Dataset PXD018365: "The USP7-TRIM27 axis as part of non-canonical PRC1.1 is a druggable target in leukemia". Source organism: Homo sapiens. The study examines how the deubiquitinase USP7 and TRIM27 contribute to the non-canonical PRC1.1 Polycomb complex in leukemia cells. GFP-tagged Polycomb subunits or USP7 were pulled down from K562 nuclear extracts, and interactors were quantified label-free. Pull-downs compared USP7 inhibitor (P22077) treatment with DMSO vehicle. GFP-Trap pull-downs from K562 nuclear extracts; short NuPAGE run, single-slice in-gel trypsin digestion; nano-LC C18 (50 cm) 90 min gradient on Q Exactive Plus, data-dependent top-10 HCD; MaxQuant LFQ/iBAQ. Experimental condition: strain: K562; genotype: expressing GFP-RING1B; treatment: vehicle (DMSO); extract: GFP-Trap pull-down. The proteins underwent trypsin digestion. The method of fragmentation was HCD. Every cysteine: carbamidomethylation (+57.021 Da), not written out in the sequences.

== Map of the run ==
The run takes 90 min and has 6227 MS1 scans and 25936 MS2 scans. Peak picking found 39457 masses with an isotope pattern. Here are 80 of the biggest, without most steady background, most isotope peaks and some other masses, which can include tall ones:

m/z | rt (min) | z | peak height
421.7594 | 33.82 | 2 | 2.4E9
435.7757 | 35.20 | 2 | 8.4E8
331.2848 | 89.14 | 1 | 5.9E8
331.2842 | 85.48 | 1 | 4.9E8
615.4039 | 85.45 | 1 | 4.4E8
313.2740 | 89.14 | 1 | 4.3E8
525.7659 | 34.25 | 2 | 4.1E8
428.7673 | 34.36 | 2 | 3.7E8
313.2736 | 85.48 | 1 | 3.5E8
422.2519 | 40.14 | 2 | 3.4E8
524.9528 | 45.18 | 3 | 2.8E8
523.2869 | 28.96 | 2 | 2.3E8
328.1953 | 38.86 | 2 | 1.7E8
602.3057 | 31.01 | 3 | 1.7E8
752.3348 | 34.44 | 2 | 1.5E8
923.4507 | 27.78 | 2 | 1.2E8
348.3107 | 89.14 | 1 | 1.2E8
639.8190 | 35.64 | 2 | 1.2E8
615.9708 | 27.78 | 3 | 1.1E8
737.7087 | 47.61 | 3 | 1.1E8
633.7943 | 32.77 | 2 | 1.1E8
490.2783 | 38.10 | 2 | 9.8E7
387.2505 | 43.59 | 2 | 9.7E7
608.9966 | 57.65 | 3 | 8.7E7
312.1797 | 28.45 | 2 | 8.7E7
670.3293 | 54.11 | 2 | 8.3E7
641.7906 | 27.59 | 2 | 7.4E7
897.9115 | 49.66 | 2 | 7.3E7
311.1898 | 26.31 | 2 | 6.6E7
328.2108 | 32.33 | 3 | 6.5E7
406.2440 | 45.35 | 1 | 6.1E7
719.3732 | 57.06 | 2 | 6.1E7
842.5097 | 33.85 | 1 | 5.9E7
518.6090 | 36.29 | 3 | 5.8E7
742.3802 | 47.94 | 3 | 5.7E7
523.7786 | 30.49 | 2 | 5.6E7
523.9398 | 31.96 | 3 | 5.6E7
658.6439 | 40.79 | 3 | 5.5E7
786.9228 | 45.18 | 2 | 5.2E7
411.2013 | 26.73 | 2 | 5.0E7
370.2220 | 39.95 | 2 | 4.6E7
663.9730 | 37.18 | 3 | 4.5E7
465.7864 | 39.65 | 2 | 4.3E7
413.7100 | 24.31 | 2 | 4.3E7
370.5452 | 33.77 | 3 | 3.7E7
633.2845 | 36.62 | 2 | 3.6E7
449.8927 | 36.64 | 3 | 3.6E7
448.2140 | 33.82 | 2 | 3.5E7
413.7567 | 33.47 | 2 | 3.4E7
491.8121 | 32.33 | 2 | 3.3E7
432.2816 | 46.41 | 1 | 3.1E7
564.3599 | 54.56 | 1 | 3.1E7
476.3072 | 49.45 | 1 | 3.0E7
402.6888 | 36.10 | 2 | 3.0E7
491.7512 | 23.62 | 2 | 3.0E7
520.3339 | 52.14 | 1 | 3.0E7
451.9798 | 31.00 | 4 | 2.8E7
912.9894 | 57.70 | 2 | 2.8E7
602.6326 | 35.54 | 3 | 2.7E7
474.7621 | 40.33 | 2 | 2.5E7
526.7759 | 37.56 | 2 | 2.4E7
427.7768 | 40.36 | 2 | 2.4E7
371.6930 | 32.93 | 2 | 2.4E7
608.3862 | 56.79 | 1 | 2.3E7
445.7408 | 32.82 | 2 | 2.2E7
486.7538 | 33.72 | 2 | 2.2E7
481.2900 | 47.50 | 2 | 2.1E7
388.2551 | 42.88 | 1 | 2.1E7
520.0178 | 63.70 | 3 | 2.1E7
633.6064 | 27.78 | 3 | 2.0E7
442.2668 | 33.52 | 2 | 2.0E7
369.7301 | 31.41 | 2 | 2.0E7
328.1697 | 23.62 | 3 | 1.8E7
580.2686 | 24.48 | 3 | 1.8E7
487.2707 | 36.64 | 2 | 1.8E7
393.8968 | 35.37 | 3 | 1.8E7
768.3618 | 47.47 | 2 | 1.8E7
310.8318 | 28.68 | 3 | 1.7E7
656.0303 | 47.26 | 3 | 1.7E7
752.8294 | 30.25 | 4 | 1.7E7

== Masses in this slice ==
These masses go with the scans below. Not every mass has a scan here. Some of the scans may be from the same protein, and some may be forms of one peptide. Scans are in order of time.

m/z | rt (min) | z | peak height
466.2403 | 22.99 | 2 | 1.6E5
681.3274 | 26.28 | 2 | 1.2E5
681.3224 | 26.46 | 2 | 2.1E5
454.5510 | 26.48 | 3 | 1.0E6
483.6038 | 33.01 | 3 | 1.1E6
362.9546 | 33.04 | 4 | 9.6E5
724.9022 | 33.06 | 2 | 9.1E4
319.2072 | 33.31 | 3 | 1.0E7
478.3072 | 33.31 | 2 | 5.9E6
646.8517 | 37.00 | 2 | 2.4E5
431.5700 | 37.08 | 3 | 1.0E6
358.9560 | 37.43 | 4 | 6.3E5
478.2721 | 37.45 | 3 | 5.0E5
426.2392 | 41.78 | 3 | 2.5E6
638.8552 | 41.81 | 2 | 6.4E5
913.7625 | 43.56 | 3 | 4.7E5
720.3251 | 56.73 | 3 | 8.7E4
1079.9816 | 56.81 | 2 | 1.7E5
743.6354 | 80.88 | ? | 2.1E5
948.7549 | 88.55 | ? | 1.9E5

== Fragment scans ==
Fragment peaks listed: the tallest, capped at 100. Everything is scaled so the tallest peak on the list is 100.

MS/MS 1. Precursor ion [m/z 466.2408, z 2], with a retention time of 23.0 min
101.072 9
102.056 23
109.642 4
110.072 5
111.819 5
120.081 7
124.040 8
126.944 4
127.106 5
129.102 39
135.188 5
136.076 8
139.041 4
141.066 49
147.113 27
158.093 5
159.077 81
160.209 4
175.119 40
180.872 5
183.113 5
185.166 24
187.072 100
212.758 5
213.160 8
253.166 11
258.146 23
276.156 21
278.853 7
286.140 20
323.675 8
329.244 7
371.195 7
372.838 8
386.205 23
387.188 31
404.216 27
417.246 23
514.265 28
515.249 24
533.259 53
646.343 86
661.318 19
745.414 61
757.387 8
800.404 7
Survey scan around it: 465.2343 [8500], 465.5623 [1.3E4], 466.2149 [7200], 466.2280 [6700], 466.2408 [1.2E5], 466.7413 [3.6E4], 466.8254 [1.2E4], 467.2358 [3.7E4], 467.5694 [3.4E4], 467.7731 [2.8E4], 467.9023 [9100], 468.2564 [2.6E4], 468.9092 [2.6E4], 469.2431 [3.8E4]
Likeliest peptide: GEVLEQEK, very strong, 99%
Protein: Polycomb group RING finger protein 2 (PCGF2, P35227)
Fragment matches:
* 187.072 = b2
* 646.343 = y5
* 159.077 = a2
* 745.414 = y6
* 533.259 = y4
* 129.102 = y1-H2O
* 387.188 = y3-NH3
* 147.113 = y1
* 404.216 = y3
* 515.249 = y4-H2O
* 185.166 = int. VL-CO
* 386.205 = y3-H2O
* 102.056 = E immonium
* 258.146 = a3
* 276.156 = y2
* 286.140 = b3
* 101.072 = Q immonium
* 323.675 = y5^2+
* 213.160 = int. VL
* 371.195 = int. LEQ

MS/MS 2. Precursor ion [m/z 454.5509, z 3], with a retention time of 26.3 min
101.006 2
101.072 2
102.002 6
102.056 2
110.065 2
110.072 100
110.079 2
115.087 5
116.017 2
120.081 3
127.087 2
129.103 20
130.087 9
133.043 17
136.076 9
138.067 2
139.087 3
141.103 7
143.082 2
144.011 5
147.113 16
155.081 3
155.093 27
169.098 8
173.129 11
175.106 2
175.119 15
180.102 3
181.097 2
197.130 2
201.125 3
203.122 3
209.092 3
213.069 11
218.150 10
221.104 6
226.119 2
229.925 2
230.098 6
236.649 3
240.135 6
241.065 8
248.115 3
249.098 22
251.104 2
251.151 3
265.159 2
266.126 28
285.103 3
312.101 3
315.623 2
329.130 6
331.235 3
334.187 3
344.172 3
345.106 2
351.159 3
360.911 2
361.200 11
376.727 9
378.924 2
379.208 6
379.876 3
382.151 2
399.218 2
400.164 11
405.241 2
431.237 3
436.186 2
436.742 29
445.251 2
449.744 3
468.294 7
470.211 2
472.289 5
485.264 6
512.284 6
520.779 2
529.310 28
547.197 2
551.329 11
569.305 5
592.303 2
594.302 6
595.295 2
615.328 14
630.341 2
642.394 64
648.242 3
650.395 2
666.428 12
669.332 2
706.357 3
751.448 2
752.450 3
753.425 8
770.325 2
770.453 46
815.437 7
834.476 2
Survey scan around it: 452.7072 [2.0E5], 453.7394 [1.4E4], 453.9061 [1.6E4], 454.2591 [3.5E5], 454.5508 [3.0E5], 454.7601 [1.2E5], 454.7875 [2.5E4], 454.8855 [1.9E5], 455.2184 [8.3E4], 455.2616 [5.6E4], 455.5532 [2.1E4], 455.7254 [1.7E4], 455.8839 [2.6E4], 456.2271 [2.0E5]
Likeliest peptide: CPAAM(+15.99)TVM(+15.99)HLAK, very strong, 99%
Protein: Polycomb group RING finger protein 2 (PCGF2, P35227)
Fragment matches:
* 110.072 = H immonium
* 129.103 = y1-H2O
* 133.043 = a1
* 147.113 = y1
* 615.328 = y5
* 551.329 = y5-CH4SO
* 400.164 = b4
* 218.150 = y2
* 130.087 = y1-NH3
* 468.294 = y4
* 815.437 = y7
* 329.130 = b3
* 230.098 = a2
* 240.135 = int. PAA
* 331.235 = y3
* 201.125 = y2-NH3
* 648.242 = b6
* 399.218 = y7-H2O^2+
* 751.448 = y7-CH4SO
* 382.151 = b4-H2O
* 592.303 = y11-H2O^2+
* 547.197 = b5
* 650.395 = y6-CH4SO
Probably mixed in: HQLGPSLR (2+, m/z 454.26): y1 175.119, b2 266.126, b3 379.208, y4 472.289, y5 529.310, y6 642.394, y7 770.453

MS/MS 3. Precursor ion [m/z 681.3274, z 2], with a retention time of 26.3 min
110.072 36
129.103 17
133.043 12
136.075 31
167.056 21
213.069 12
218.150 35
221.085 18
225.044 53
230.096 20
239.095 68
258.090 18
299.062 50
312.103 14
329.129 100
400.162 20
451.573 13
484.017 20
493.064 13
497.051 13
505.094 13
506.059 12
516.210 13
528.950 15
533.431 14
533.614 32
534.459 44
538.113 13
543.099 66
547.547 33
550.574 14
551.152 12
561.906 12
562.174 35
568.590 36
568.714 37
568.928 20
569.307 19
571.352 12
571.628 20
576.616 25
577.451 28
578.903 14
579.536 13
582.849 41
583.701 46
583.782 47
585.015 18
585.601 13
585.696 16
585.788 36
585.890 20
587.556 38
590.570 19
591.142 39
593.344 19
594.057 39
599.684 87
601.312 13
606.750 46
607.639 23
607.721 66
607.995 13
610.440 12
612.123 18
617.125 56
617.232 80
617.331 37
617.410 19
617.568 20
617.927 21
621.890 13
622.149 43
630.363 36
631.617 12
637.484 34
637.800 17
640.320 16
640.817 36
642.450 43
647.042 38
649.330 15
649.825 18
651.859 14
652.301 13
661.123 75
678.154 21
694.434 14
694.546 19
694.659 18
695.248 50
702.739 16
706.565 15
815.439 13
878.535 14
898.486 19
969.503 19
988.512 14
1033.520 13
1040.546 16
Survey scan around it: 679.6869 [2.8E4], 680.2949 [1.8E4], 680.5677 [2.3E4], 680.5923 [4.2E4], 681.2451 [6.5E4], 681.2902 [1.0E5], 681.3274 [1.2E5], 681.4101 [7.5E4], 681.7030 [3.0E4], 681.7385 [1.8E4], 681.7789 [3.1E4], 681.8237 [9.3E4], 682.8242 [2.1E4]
The same neutral mass as scan 2, in a different charge state and at about the same time. The peaks in common include scan 2's b3, b4, y2 and y7.
Likeliest peptide: CPAAM(+15.99)TVM(+15.99)HLAK, strong, 90%
Protein: Polycomb group RING finger protein 2 (PCGF2, P35227)
Fragment matches:
* 329.129 = b3
* 110.072 = H immonium
* 218.150 = y2
* 230.096 = a2
* 400.162 = b4
* 898.486 = y8-CH4SO
* 569.307 = y11-CH4SO^2+
* 258.090 = b2
* 129.103 = y1-H2O
* 1033.520 = y9
* 516.210 = b9^2+
* 815.439 = y7
* 601.312 = y11^2+
* 133.043 = a1

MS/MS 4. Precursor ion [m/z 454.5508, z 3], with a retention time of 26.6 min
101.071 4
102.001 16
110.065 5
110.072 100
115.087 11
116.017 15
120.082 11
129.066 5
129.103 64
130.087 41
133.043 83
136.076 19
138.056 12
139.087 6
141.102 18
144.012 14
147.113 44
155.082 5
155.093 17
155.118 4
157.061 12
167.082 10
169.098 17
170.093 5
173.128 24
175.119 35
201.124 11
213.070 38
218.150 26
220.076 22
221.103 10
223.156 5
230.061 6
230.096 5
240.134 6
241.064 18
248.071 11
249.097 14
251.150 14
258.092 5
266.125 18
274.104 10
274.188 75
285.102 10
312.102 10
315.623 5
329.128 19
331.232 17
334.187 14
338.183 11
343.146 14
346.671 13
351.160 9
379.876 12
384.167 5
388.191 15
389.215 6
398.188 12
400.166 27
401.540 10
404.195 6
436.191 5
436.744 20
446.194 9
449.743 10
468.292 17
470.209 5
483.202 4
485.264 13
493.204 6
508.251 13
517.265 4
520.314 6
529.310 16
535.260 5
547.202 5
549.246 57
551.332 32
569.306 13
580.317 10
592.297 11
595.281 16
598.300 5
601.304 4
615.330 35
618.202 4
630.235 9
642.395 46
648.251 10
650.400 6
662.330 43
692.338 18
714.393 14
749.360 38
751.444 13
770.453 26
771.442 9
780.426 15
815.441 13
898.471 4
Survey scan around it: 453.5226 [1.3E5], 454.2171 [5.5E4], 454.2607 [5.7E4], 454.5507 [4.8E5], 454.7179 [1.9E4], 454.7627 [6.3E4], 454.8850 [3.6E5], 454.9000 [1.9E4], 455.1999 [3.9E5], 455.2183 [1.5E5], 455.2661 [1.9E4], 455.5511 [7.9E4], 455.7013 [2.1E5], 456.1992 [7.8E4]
Same precursor as scan 2 and at about the same time. Recurring here: that scan's b5, b6, y1, y2, y3, y4, y5 and y7.
Likeliest peptide: CPAAM(+15.99)TVM(+15.99)HLAK, very strong, 99%
Protein: Polycomb group RING finger protein 2 (PCGF2, P35227)
Fragment matches:
* 110.072 = H immonium
* 133.043 = a1
* 129.103 = y1-H2O
* 147.113 = y1
* 130.087 = y1-NH3
* 615.330 = y5
* 551.332 = y5-CH4SO
* 400.166 = b4
* 218.150 = y2
* 329.128 = b3
* 468.292 = y4
* 331.232 = y3
* 714.393 = y6
* 569.306 = y11-CH4SO^2+
* 815.441 = y7
* 485.264 = y9-CH4SO^2+
* 508.251 = y9-H2O^2+
* 751.444 = y7-CH4SO
* 398.188 = int. M(+15.99)HL
* 201.124 = y2-NH3
* 592.297 = y11-H2O^2+
* 648.251 = b6
* 630.235 = b6-H2O
* 650.400 = y6-CH4SO
* 240.134 = int. PAA
* 547.202 = b5
* 230.096 = a2
* 598.300 = y5-NH3
* 258.092 = b2
* 517.265 = y9^2+
* 483.202 = b5-CH4SO
* 601.304 = y11^2+

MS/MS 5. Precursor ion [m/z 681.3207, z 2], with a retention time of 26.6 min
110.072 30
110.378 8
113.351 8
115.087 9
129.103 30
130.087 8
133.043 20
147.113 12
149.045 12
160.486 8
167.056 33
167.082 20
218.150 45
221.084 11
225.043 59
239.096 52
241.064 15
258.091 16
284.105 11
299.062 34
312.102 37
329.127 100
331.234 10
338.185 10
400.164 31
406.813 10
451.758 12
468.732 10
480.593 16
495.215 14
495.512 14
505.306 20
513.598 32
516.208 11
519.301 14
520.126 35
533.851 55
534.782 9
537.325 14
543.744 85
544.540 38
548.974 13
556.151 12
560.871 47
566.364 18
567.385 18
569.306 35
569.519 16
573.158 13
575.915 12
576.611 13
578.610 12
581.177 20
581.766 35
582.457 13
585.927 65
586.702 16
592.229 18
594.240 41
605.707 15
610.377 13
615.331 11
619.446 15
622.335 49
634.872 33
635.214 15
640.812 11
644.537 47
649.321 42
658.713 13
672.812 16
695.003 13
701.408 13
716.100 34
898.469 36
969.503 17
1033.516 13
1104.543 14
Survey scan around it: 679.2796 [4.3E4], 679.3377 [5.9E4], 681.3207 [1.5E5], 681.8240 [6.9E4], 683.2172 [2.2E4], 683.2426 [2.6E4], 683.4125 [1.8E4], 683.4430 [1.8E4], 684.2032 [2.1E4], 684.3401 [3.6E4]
Same neutral mass as scan 4, at another charge and at about the same time. The peaks in common include scan 4's b2, b3, b4, y1, y2, y3 and y5.
Likeliest peptide: CPAAM(+15.99)TVM(+15.99)HLAK, very strong, 99%
Protein: Polycomb group RING finger protein 2 (PCGF2, P35227)
Fragment matches:
* 329.127 = b3
* 218.150 = y2
* 649.321 = precursor-CH4SO^2+
* 400.164 = b4
* 129.103 = y1-H2O
* 110.072 = H immonium
* 133.043 = a1
* 672.812 = precursor-NH3^2+
* 258.091 = b2
* 1033.516 = y9
* 147.113 = y1
* 516.208 = b9^2+
* 615.331 = y5
* 331.234 = y3
* 130.087 = y1-NH3

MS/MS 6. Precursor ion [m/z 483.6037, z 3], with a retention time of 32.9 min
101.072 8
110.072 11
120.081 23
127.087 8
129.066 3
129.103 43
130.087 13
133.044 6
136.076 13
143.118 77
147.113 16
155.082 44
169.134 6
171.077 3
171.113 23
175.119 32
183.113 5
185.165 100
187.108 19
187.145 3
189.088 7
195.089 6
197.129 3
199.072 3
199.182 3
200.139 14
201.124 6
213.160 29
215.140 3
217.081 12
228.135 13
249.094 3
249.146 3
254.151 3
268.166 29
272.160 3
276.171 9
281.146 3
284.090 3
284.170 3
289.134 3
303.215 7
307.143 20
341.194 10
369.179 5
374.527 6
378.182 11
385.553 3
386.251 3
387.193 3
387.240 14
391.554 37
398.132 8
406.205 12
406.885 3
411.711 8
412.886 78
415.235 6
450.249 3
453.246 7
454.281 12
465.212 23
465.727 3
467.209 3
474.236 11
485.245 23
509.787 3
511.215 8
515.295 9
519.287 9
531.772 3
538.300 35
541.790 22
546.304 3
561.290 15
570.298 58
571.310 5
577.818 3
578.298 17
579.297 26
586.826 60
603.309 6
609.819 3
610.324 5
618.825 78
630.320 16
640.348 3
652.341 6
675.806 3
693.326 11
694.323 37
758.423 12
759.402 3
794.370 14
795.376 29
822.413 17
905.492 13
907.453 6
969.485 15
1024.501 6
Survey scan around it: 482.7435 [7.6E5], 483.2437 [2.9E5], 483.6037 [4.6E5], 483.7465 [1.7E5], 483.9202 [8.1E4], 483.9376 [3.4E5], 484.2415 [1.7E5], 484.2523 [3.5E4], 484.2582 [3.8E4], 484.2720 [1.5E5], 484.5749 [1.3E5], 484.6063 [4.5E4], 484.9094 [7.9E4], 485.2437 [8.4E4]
Likeliest peptide: LVPGLFKDEM(+15.99)KR, very strong, 99%
Protein: Polycomb group RING finger protein 2 (PCGF2, P35227)
Fragment matches:
* 185.165 = a2
* 618.825 = y10^2+
* 412.886 = y10^3+
* 586.826 = y10-CH4SO^2+
* 570.298 = y9^2+
* 694.323 = y5
* 538.300 = y9-CH4SO^2+
* 175.119 = y1
* 213.160 = b2
* 268.166 = int. PGL
* 579.297 = y4
* 485.245 = y7^2+
* 120.081 = F immonium
* 541.790 = y8^2+
* 822.413 = y6
* 630.320 = y5-CH4SO
* 561.290 = y4-H2O
* 969.485 = y7
* 905.492 = y7-CH4SO
* 758.423 = y6-CH4SO
* 515.295 = y4-CH4SO
* 411.711 = y6^2+
* 453.246 = y7-CH4SO^2+
* 303.215 = y2
* 415.235 = int. PGLF
* 509.787 = y8-CH4SO^2+
* 609.819 = y10-H2O^2+
* 450.249 = y3
* 254.151 = int. VPG
* 386.251 = y3-CH4SO
* 281.146 = y4-H2O^2+

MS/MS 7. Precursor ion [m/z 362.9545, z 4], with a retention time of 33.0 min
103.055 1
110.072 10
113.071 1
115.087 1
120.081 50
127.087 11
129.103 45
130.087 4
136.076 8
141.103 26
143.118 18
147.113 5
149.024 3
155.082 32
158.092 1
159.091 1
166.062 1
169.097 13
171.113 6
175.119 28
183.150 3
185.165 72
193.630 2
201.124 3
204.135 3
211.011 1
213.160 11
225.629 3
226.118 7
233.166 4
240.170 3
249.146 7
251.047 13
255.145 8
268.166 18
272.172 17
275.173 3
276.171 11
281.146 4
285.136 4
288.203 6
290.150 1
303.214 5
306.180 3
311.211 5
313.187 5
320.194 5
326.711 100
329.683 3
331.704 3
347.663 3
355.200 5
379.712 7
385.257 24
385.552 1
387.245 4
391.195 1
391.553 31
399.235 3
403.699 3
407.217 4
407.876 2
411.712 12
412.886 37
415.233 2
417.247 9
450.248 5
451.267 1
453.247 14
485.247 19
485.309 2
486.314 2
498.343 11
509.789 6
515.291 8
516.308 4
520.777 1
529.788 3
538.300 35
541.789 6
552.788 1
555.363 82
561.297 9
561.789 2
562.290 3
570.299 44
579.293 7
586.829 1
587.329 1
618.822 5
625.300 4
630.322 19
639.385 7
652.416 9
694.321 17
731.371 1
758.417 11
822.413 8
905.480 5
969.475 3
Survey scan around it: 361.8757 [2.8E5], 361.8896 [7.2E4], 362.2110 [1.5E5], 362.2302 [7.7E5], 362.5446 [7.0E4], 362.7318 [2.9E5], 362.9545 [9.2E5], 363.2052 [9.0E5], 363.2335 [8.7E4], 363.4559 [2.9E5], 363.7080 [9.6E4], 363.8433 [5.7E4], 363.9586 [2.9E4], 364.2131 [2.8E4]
The same neutral mass as scan 6, in a different charge state and at about the same time. The peaks in common include that scan's y6, y6^2+, y7, y7^2+, y8^2+, y9^2+, y10^2+ and y10^3+.
Likeliest peptide: LVPGLFKDEM(+15.99)KR, very strong, 99%
Protein: Polycomb group RING finger protein 2 (PCGF2, P35227)
Fragment matches:
* 185.165 = a2
* 120.081 = F immonium
* 570.299 = y9^2+
* 412.886 = y10^3+
* 538.300 = y9-CH4SO^2+
* 175.119 = y1
* 630.322 = y5-CH4SO
* 485.247 = y7^2+
* 268.166 = int. PGL
* 694.321 = y5
* 453.247 = y7-CH4SO^2+
* 411.712 = y6^2+
* 213.160 = b2
* 758.417 = y6-CH4SO
* 561.297 = y9-H2O^2+
* 822.413 = y6
* 515.291 = y4-CH4SO
* 579.293 = y4
* 379.712 = y6-CH4SO^2+
* 509.789 = y8-CH4SO^2+
* 541.789 = y8^2+
* 618.822 = y10^2+
* 303.214 = y2
* 450.248 = y3
* 905.480 = y7-CH4SO
* 281.146 = y4-H2O^2+
* 347.663 = y5^2+
* 969.475 = y7
* 562.290 = y9-NH3^2+ 13C
* 225.629 = y3^2+
* 561.789 = y9-NH3^2+
* 415.233 = int. PGLF
* 193.630 = y3-CH4SO^2+
* 290.150 = y4^2+
* 158.092 = y1-NH3
* 391.195 = int. FKD
* 587.329 = y10-CH4SO^2+ 13C
* 586.829 = y10-CH4SO^2+

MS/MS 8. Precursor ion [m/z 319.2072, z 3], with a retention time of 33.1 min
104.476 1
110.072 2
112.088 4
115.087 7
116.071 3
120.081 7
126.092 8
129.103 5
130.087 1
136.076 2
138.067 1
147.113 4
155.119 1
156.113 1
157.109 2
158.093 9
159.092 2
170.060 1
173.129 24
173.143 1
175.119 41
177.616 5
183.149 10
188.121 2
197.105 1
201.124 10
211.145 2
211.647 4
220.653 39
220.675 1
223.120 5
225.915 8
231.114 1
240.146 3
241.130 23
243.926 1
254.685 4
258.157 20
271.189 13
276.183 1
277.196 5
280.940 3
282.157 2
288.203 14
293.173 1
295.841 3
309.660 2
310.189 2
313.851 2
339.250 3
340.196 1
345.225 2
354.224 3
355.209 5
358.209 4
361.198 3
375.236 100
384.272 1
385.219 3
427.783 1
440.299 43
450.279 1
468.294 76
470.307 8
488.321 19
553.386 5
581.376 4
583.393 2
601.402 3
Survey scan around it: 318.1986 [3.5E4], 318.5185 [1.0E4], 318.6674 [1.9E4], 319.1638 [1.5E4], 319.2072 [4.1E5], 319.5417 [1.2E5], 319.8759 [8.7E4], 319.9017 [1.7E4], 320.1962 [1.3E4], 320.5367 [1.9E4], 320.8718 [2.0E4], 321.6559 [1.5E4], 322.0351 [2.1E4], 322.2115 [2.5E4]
Likeliest peptide: TRPLLSIR, very strong, 99%
Protein: Polycomb group RING finger protein 2 (PCGF2, P35227)
Fragment matches:
* 375.236 = y3
* 468.294 = b4
* 440.299 = a4
* 175.119 = y1
* 173.129 = int. LS-CO
* 241.130 = b2-NH3
* 258.157 = b2
* 488.321 = y4
* 288.203 = y2
* 201.124 = int. LS
* 183.149 = int. PL-CO
* 158.093 = y1-NH3
* 470.307 = y4-H2O
* 355.209 = b3
* 553.386 = a5
* 358.209 = y3-NH3
* 112.088 = R-NH3 immonium
* 581.376 = b5
* 240.146 = b2-H2O
* 601.402 = y5
* 188.121 = y3^2+
* 157.109 = y1-H2O
* 583.393 = y5-H2O
* 211.145 = int. PL
* 427.783 = y7^2+
* 450.279 = b4-H2O

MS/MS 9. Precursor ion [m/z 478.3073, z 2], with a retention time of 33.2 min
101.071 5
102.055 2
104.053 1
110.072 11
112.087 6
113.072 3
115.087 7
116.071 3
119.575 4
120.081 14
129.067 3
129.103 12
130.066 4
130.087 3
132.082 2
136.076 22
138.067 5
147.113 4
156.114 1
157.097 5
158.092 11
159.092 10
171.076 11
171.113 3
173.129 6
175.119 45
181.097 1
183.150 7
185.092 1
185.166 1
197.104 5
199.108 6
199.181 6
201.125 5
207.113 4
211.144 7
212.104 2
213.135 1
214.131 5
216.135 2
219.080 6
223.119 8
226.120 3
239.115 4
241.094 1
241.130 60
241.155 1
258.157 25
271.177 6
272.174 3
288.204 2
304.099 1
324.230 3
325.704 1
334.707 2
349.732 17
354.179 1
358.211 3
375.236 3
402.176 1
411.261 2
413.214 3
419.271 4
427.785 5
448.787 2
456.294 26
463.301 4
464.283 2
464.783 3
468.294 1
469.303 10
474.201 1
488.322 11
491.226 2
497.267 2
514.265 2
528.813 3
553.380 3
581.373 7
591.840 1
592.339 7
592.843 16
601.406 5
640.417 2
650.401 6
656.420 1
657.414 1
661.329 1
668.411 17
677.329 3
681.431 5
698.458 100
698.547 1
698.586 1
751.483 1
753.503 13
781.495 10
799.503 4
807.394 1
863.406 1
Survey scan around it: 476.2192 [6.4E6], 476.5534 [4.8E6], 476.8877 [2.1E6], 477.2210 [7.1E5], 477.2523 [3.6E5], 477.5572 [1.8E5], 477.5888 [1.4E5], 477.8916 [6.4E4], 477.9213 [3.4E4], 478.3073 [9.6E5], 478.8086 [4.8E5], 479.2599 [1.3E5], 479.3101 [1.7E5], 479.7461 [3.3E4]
Same neutral mass as scan 8, in a different charge state and at about the same time. Recurring here: that scan's b4, b5, y1, y2, y3, y4, y5 and y7^2+.
Likeliest peptide: TRPLLSIR, very strong, 99%
Protein: Polycomb group RING finger protein 2 (PCGF2, P35227)
Fragment matches:
* 698.458 = y6
* 241.130 = b2-NH3
* 175.119 = y1
* 258.157 = b2
* 668.411 = b6
* 349.732 = y6^2+
* 753.503 = a7
* 158.092 = y1-NH3
* 488.322 = y4
* 781.495 = b7
* 469.303 = precursor-H2O^2+
* 211.144 = int. PL
* 183.150 = int. PL-CO
* 581.373 = b5
* 173.129 = int. LS-CO
* 650.401 = b6-H2O
* 271.177 = y2-NH3
* 112.087 = R-NH3 immonium
* 427.785 = y7^2+
* 601.406 = y5
* 201.125 = int. LS
* 681.431 = y6-NH3
* 419.271 = y7-NH3^2+
* 553.380 = a5
* 358.211 = y3-NH3
* 324.230 = int. PLL
* 375.236 = y3
* 334.707 = b6^2+
* 288.204 = y2
* 640.417 = a6
* 411.261 = int. PLLS
* 468.294 = b4
* 325.704 = b6-H2O^2+

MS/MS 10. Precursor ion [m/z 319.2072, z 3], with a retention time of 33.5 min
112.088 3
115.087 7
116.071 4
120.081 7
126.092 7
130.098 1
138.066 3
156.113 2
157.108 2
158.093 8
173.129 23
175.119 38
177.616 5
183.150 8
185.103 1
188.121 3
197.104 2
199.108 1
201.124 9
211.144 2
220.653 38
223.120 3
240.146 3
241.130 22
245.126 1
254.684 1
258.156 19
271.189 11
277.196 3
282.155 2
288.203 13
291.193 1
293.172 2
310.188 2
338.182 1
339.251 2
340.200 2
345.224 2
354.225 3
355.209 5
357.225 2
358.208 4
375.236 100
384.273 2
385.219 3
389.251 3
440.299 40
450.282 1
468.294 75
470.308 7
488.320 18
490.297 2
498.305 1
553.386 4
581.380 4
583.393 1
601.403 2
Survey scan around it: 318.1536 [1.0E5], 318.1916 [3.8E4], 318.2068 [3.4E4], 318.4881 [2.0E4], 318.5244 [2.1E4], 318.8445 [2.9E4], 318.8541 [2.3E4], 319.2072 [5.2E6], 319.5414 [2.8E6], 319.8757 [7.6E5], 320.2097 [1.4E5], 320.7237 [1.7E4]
Same precursor as scan 8 and at about the same time. The peaks in common include that scan's b4, b5, y1, y2, y3, y3^2+, y4 and y5.
Likeliest peptide: TRPLLSIR, very strong, 99%
Protein: Polycomb group RING finger protein 2 (PCGF2, P35227)
Fragment matches:
* 375.236 = y3
* 468.294 = b4
* 440.299 = a4
* 175.119 = y1
* 173.129 = int. LS-CO
* 241.130 = b2-NH3
* 258.156 = b2
* 488.320 = y4
* 288.203 = y2
* 201.124 = int. LS
* 158.093 = y1-NH3
* 183.150 = int. PL-CO
* 470.308 = y4-H2O
* 355.209 = b3
* 553.386 = a5
* 581.380 = b5
* 358.208 = y3-NH3
* 112.088 = R-NH3 immonium
* 240.146 = b2-H2O
* 188.121 = y3^2+
* 211.144 = int. PL
* 357.225 = y3-H2O
* 601.403 = y5
* 157.108 = y1-H2O
* 291.193 = b5^2+
* 583.393 = y5-H2O
* 450.282 = b4-H2O
* 338.182 = b3-NH3

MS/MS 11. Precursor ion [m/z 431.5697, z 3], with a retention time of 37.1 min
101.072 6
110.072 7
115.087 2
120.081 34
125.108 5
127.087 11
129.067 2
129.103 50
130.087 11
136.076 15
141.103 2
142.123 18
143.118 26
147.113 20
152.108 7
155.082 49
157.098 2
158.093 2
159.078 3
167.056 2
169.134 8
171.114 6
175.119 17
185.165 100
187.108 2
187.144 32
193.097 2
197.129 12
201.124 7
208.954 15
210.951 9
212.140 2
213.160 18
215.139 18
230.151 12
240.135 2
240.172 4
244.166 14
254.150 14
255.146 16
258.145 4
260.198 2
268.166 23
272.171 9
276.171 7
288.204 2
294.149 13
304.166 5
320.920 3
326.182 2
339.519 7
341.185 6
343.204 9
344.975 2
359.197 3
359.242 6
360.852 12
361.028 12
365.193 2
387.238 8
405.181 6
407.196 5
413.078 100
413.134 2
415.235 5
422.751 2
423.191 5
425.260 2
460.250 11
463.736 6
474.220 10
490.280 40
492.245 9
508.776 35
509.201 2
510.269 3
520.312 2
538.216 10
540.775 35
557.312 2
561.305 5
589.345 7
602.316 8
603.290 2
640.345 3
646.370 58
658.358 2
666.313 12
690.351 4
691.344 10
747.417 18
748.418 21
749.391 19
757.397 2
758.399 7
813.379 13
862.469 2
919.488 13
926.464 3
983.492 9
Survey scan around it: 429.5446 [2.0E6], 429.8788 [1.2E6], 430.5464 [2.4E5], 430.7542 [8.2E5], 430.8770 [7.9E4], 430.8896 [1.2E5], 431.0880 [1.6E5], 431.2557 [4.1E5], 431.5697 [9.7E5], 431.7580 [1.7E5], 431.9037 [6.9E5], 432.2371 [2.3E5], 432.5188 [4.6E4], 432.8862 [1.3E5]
Against scan 7, the neutral mass is about 156.10 Da lighter. The peaks in common include scan 7's b2. Shifted by that mass: that scan's y2 to 147.113 (y1 here), y3 to 294.149 (y2 here), y4 to 423.191 (y3 here), y5 to 538.216 (y4 here), y6 to 666.313 (y5 here).
Likeliest peptide: LVPGLFKDEM(+15.99)K, very strong, 99%
Protein: Polycomb group RING finger protein 2 (PCGF2, P35227)
Fragment matches:
* 185.165 = a2
* 129.103 = y1-H2O
* 508.776 = y9-CH4SO^2+
* 540.775 = y9^2+
* 120.081 = F immonium
* 268.166 = int. PGL
* 147.113 = y1
* 213.160 = b2
* 254.150 = int. VPG
* 919.488 = y8-CH4SO
* 813.379 = y6
* 294.149 = y2
* 360.852 = y9^3+
* 230.151 = y2-CH4SO
* 666.313 = y5
* 460.250 = y8-CH4SO^2+
* 130.087 = y1-NH3
* 474.220 = y4-CH4SO
* 538.216 = y4
* 492.245 = y8^2+
* 983.492 = y8
* 602.316 = y5-CH4SO
* 405.181 = y3-H2O
* 463.736 = y7^2+
* 407.196 = y6^2+
* 423.191 = y3
* 415.235 = int. PGLF
* 926.464 = y7
* 862.469 = y7-CH4SO
* 658.358 = int. PGLFKD

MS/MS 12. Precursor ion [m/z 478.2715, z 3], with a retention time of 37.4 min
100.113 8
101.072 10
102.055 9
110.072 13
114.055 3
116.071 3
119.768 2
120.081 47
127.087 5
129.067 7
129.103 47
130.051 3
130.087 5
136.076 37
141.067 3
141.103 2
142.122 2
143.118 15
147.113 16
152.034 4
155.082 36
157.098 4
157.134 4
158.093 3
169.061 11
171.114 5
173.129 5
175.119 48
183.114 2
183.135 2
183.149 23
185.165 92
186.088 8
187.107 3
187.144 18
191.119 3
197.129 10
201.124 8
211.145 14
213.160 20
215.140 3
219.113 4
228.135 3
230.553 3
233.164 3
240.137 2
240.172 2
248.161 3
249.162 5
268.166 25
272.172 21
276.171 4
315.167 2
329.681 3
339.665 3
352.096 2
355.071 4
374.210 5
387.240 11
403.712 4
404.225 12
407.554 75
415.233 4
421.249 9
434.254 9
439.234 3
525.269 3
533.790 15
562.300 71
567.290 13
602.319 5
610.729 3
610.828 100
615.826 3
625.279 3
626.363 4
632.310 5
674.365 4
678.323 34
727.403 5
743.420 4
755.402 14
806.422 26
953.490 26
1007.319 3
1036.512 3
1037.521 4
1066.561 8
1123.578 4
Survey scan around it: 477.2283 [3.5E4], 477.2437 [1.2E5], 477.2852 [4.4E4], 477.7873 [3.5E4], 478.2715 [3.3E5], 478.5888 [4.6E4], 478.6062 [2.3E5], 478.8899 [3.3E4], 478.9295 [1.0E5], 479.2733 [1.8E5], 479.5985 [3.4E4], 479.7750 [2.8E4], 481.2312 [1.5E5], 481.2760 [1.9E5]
Compared with scan 7, the neutral mass is about 16.00 Da lighter. Shared peaks include scan 7's b2 and y1. Moved by the same mass, divided by the ion's charge: scan 7's y3 to 434.254, y5 to 678.323, y5^2+ to 339.665, y6 to 806.422, y6^2+ to 403.712.
Likeliest peptide: LVPGLFKDEMKR, very strong, 99%
Protein: Polycomb group RING finger protein 2 (PCGF2, P35227)
Fragment matches:
* 610.828 = y10^2+
* 185.165 = a2
* 407.554 = y10^3+
* 562.300 = y9^2+
* 175.119 = y1
* 120.081 = F immonium
* 155.082 = int. PG
* 678.323 = y5
* 953.490 = y7
* 806.422 = y6
* 268.166 = int. PGL
* 213.160 = b2
* 533.790 = y8^2+
* 143.118 = int. GL-CO
* 197.129 = int. VP
* 102.055 = E immonium
* 434.254 = y3
* 1066.561 = y8
* 171.114 = int. GL
* 602.319 = y10-NH3^2+
* 127.087 = int. PG-CO
* 276.171 = int. FK
* 415.233 = int. PGLF
* 1123.578 = y9
* 403.712 = y6^2+
* 339.665 = y5^2+
* 158.093 = y1-NH3
* 525.269 = y8-NH3^2+

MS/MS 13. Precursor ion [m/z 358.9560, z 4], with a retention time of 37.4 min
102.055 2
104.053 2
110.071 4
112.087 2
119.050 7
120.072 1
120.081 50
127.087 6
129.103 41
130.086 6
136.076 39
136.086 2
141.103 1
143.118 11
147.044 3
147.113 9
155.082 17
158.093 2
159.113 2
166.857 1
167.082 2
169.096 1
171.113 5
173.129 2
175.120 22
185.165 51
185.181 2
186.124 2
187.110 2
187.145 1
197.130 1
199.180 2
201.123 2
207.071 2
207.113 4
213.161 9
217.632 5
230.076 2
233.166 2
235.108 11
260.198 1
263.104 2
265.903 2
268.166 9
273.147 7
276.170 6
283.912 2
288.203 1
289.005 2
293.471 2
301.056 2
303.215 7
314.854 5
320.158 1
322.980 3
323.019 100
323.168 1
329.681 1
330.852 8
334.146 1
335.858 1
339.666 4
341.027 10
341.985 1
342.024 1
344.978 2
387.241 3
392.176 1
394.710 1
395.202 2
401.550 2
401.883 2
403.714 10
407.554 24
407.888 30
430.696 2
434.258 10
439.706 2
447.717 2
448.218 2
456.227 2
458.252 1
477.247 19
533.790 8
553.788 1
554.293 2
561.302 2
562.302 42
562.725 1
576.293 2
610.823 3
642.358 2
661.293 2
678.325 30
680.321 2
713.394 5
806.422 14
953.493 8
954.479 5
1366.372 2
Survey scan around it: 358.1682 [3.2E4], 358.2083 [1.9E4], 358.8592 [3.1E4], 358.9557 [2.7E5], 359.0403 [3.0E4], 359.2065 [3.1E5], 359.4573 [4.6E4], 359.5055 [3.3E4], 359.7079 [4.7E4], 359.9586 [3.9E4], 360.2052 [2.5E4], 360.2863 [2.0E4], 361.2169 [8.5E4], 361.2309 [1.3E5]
The same neutral mass as scan 12, at another charge and at about the same time. Shared peaks include scan 12's y5^2+, y6, y6^2+, y7, y8^2+, y9^2+, y10^2+ and y10^3+.
Likeliest peptide: LVPGLFKDEMKR, very strong, 99%
Protein: Polycomb group RING finger protein 2 (PCGF2, P35227)
Fragment matches:
* 185.165 = a2
* 120.081 = F immonium
* 562.302 = y9^2+
* 407.888 = y10^3+ 13C
* 678.325 = y5
* 407.554 = y10^3+
* 175.120 = y1
* 477.247 = y7^2+
* 155.082 = int. PG
* 806.422 = y6
* 143.118 = int. GL-CO
* 434.258 = y3
* 403.714 = y6^2+
* 268.166 = int. PGL
* 213.161 = b2
* 953.493 = y7
* 533.790 = y8^2+
* 303.215 = y2
* 273.147 = y4-H2O^2+
* 276.170 = int. FK
* 127.087 = int. PG-CO
* 171.113 = int. GL
* 217.632 = y3^2+
* 339.666 = y5^2+
* 610.823 = y10^2+
* 395.202 = y6-NH3^2+
* 661.293 = y5-NH3
* 102.055 = E immonium
* 112.087 = R-NH3 immonium
* 554.293 = y9-NH3^2+ 13C
* 158.093 = y1-NH3
* 104.053 = M immonium
* 553.788 = y9-NH3^2+
* 394.710 = y6-H2O^2+
* 197.130 = int. VP

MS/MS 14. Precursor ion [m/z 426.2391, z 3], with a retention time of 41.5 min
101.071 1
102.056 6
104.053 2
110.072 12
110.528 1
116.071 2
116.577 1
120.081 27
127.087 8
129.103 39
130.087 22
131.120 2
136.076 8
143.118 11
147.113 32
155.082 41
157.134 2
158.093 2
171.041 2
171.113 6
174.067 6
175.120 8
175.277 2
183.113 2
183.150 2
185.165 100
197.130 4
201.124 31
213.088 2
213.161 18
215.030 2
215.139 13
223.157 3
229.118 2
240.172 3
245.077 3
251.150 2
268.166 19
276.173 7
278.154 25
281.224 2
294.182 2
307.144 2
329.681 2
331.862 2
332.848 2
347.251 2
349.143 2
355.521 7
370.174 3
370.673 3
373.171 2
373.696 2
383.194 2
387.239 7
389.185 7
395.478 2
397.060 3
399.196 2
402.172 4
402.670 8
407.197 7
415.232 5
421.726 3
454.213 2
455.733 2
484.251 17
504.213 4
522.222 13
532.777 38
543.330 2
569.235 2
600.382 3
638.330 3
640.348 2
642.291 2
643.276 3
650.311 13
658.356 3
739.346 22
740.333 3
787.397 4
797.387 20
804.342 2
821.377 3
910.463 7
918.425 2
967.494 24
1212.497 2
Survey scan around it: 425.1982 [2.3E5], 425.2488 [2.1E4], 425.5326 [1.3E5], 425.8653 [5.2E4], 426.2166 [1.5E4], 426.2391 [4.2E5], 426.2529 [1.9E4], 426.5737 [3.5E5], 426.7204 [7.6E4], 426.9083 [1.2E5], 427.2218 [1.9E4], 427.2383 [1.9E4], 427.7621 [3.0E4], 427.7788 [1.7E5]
Relative to scan 11, this peptide measures about 15.99 Da lighter. Recurring here: that scan's b2 and y1. Moved by the same mass: scan 11's y2 to 278.154, y3 to 407.197, y4 to 522.222, y5 to 650.311, y6 to 797.387.
Likeliest peptide: LVPGLFKDEMK, very strong, 99%
Protein: Polycomb group RING finger protein 2 (PCGF2, P35227)
Fragment matches:
* 185.165 = a2
* 155.082 = int. PG
* 129.103 = y1-H2O
* 532.777 = y9^2+
* 147.113 = y1
* 120.081 = F immonium
* 278.154 = y2
* 967.494 = y8
* 130.087 = y1-NH3
* 797.387 = y6
* 268.166 = int. PGL
* 213.161 = b2
* 484.251 = y8^2+
* 650.311 = y5
* 522.222 = y4
* 143.118 = int. GL-CO
* 127.087 = int. PG-CO
* 355.521 = y9^3+
* 276.173 = int. FK
* 407.197 = y3
* 910.463 = y7
* 389.185 = y3-H2O
* 171.113 = int. GL
* 102.056 = E immonium
* 415.232 = int. PGLF
* 504.213 = y4-H2O
* 197.130 = int. VP
* 245.077 = int. DE
* 658.356 = int. PGLFKD
* 104.053 = M immonium
* 543.330 = int. PGLFK
* 399.196 = y6^2+
* 373.171 = int. KDE
* 455.733 = y7^2+

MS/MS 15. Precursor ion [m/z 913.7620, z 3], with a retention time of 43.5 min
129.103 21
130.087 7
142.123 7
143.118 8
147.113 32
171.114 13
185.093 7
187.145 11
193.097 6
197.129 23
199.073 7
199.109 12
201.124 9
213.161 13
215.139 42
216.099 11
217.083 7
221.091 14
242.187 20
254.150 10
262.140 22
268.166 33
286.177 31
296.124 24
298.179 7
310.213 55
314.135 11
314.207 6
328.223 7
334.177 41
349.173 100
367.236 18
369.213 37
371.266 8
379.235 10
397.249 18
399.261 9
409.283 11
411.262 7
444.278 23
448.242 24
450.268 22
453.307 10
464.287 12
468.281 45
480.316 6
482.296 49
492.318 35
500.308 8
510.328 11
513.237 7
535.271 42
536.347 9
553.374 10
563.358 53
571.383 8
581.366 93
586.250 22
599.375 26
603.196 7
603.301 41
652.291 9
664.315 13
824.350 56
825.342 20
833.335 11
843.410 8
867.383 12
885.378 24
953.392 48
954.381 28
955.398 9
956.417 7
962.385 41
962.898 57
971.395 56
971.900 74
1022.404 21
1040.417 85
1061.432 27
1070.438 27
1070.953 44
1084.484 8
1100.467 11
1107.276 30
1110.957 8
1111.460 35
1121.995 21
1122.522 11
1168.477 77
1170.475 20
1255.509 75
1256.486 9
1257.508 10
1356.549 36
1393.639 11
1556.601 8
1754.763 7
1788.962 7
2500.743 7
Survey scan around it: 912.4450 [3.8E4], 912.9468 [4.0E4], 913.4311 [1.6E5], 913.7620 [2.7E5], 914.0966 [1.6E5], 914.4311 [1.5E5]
Likeliest peptide: LTLATVPTPSEGTNTSGASECESVSDK as its M+1 isotope, moderate, 80%; or LTLATVPTPSEGTN(+0.98)TSGASECESVSDK, very weak, 20%
A deamidated peptide is hard to tell from a heavier isotope of the unmodified one.
Protein: Polycomb group RING finger protein 2 (PCGF2, P35227)
Fragment matches for the first candidate:
* 349.173 = y3
* 581.366 = b6-H2O
* 1040.417 = y9
* 1168.477 = y11
* 1255.509 = y12
* 971.900 = y19^2+ 13C
* 962.898 = y19-NH3^2+
* 971.395 = y19^2+
* 824.350 = y7
* 310.213 = b3-H2O
* 482.296 = b5-H2O
* 953.392 = y8
* 215.139 = b2
* 535.271 = y5
* 962.385 = y19-H2O^2+
* 369.213 = int. ATVP
* 1356.549 = y13
* 1111.460 = y10
* 268.166 = int. TLA-H2O
* 147.113 = y1
* 286.177 = int. TLA
* 599.375 = b6
* 448.242 = y4
* 296.124 = int. PSE-H2O
* 197.129 = b2-H2O
* 586.250 = int. PSEGTN
* 262.140 = y2
* 1022.404 = y9-H2O
* 129.103 = y1-H2O
* 171.114 = int. PT-CO
* 664.315 = y6
* 199.109 = int. PT
* 216.099 = int. TN
* 187.145 = a2
* 314.135 = int. PSE
* 201.124 = int. TV
* 399.261 = b4
* 571.383 = a6
* 371.266 = a4
* 500.308 = b5
* 130.087 = y1-NH3
* 185.093 = int. PS
* 199.073 = int. SE-H2O
* 217.083 = int. SE
* 298.179 = int. TVP
* 328.223 = b3

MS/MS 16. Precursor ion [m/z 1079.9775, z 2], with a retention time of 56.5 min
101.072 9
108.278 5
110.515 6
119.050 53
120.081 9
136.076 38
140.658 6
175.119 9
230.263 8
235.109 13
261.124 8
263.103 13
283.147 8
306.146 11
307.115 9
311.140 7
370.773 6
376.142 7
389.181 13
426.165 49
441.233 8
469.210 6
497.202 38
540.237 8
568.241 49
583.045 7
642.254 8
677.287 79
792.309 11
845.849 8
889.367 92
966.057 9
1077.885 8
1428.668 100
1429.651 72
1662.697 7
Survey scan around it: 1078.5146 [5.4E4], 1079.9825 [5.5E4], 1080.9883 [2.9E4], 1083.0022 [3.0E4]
Likeliest peptide: DFYAAYPLTEVPN(+0.98)GSNEDR, very strong, 98%
Protein: Polycomb group RING finger protein 2 (PCGF2, P35227)
Fragment matches:
* 1428.668 = y13
* 889.367 = y8
* 677.287 = y6
* 568.241 = b5
* 426.165 = b3
* 497.202 = b4
* 136.076 = Y immonium
* 235.109 = a2
* 263.103 = b2
* 306.146 = int. YAA
* 792.309 = y7
* 120.081 = F immonium
* 175.119 = y1
* 261.124 = int. YP
* 441.233 = int. PLTE
* 283.147 = int. FY-CO
* 311.140 = int. FY
* 469.210 = a4

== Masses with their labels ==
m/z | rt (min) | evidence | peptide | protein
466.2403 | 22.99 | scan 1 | GEVLEQEK | PCGF2
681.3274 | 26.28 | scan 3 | CPAAM(+15.99)TVM(+15.99)HLAK | PCGF2
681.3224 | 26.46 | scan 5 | CPAAM(+15.99)TVM(+15.99)HLAK | PCGF2
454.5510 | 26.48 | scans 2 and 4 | CPAAM(+15.99)TVM(+15.99)HLAK | PCGF2
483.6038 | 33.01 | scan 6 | LVPGLFKDEM(+15.99)KR | PCGF2
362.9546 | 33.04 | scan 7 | LVPGLFKDEM(+15.99)KR | PCGF2
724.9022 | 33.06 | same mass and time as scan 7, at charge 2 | LVPGLFKDEM(+15.99)KR | PCGF2
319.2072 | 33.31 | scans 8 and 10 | TRPLLSIR | PCGF2
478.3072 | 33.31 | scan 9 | TRPLLSIR | PCGF2
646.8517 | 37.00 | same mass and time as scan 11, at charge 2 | LVPGLFKDEM(+15.99)K | PCGF2
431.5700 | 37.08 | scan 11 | LVPGLFKDEM(+15.99)K | PCGF2
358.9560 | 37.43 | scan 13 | LVPGLFKDEMKR | PCGF2
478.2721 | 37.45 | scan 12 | LVPGLFKDEMKR | PCGF2
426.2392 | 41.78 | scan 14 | LVPGLFKDEMK | PCGF2
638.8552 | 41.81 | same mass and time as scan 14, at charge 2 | LVPGLFKDEMK | PCGF2
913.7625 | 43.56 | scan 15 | LTLATVPTPSEGTNTSGASECESVSDK as its M+1 isotope (uncertain) | PCGF2
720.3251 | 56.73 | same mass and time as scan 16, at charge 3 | DFYAAYPLTEVPN(+0.98)GSNEDR | PCGF2
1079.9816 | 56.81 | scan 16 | DFYAAYPLTEVPN(+0.98)GSNEDR | PCGF2
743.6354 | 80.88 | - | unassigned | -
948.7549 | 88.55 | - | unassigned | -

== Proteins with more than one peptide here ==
- Scans 1, 2, 3, 4, 5, 6, 7, 8, 9, 10, 11, 12, 13, 14, 15 and 16: 7 peptides of Polycomb group RING finger protein 2 (PCGF2, P35227). These scans cover residues 63-70, 82-93, 96-122, 168-179 and 236-262 of its 344 residues.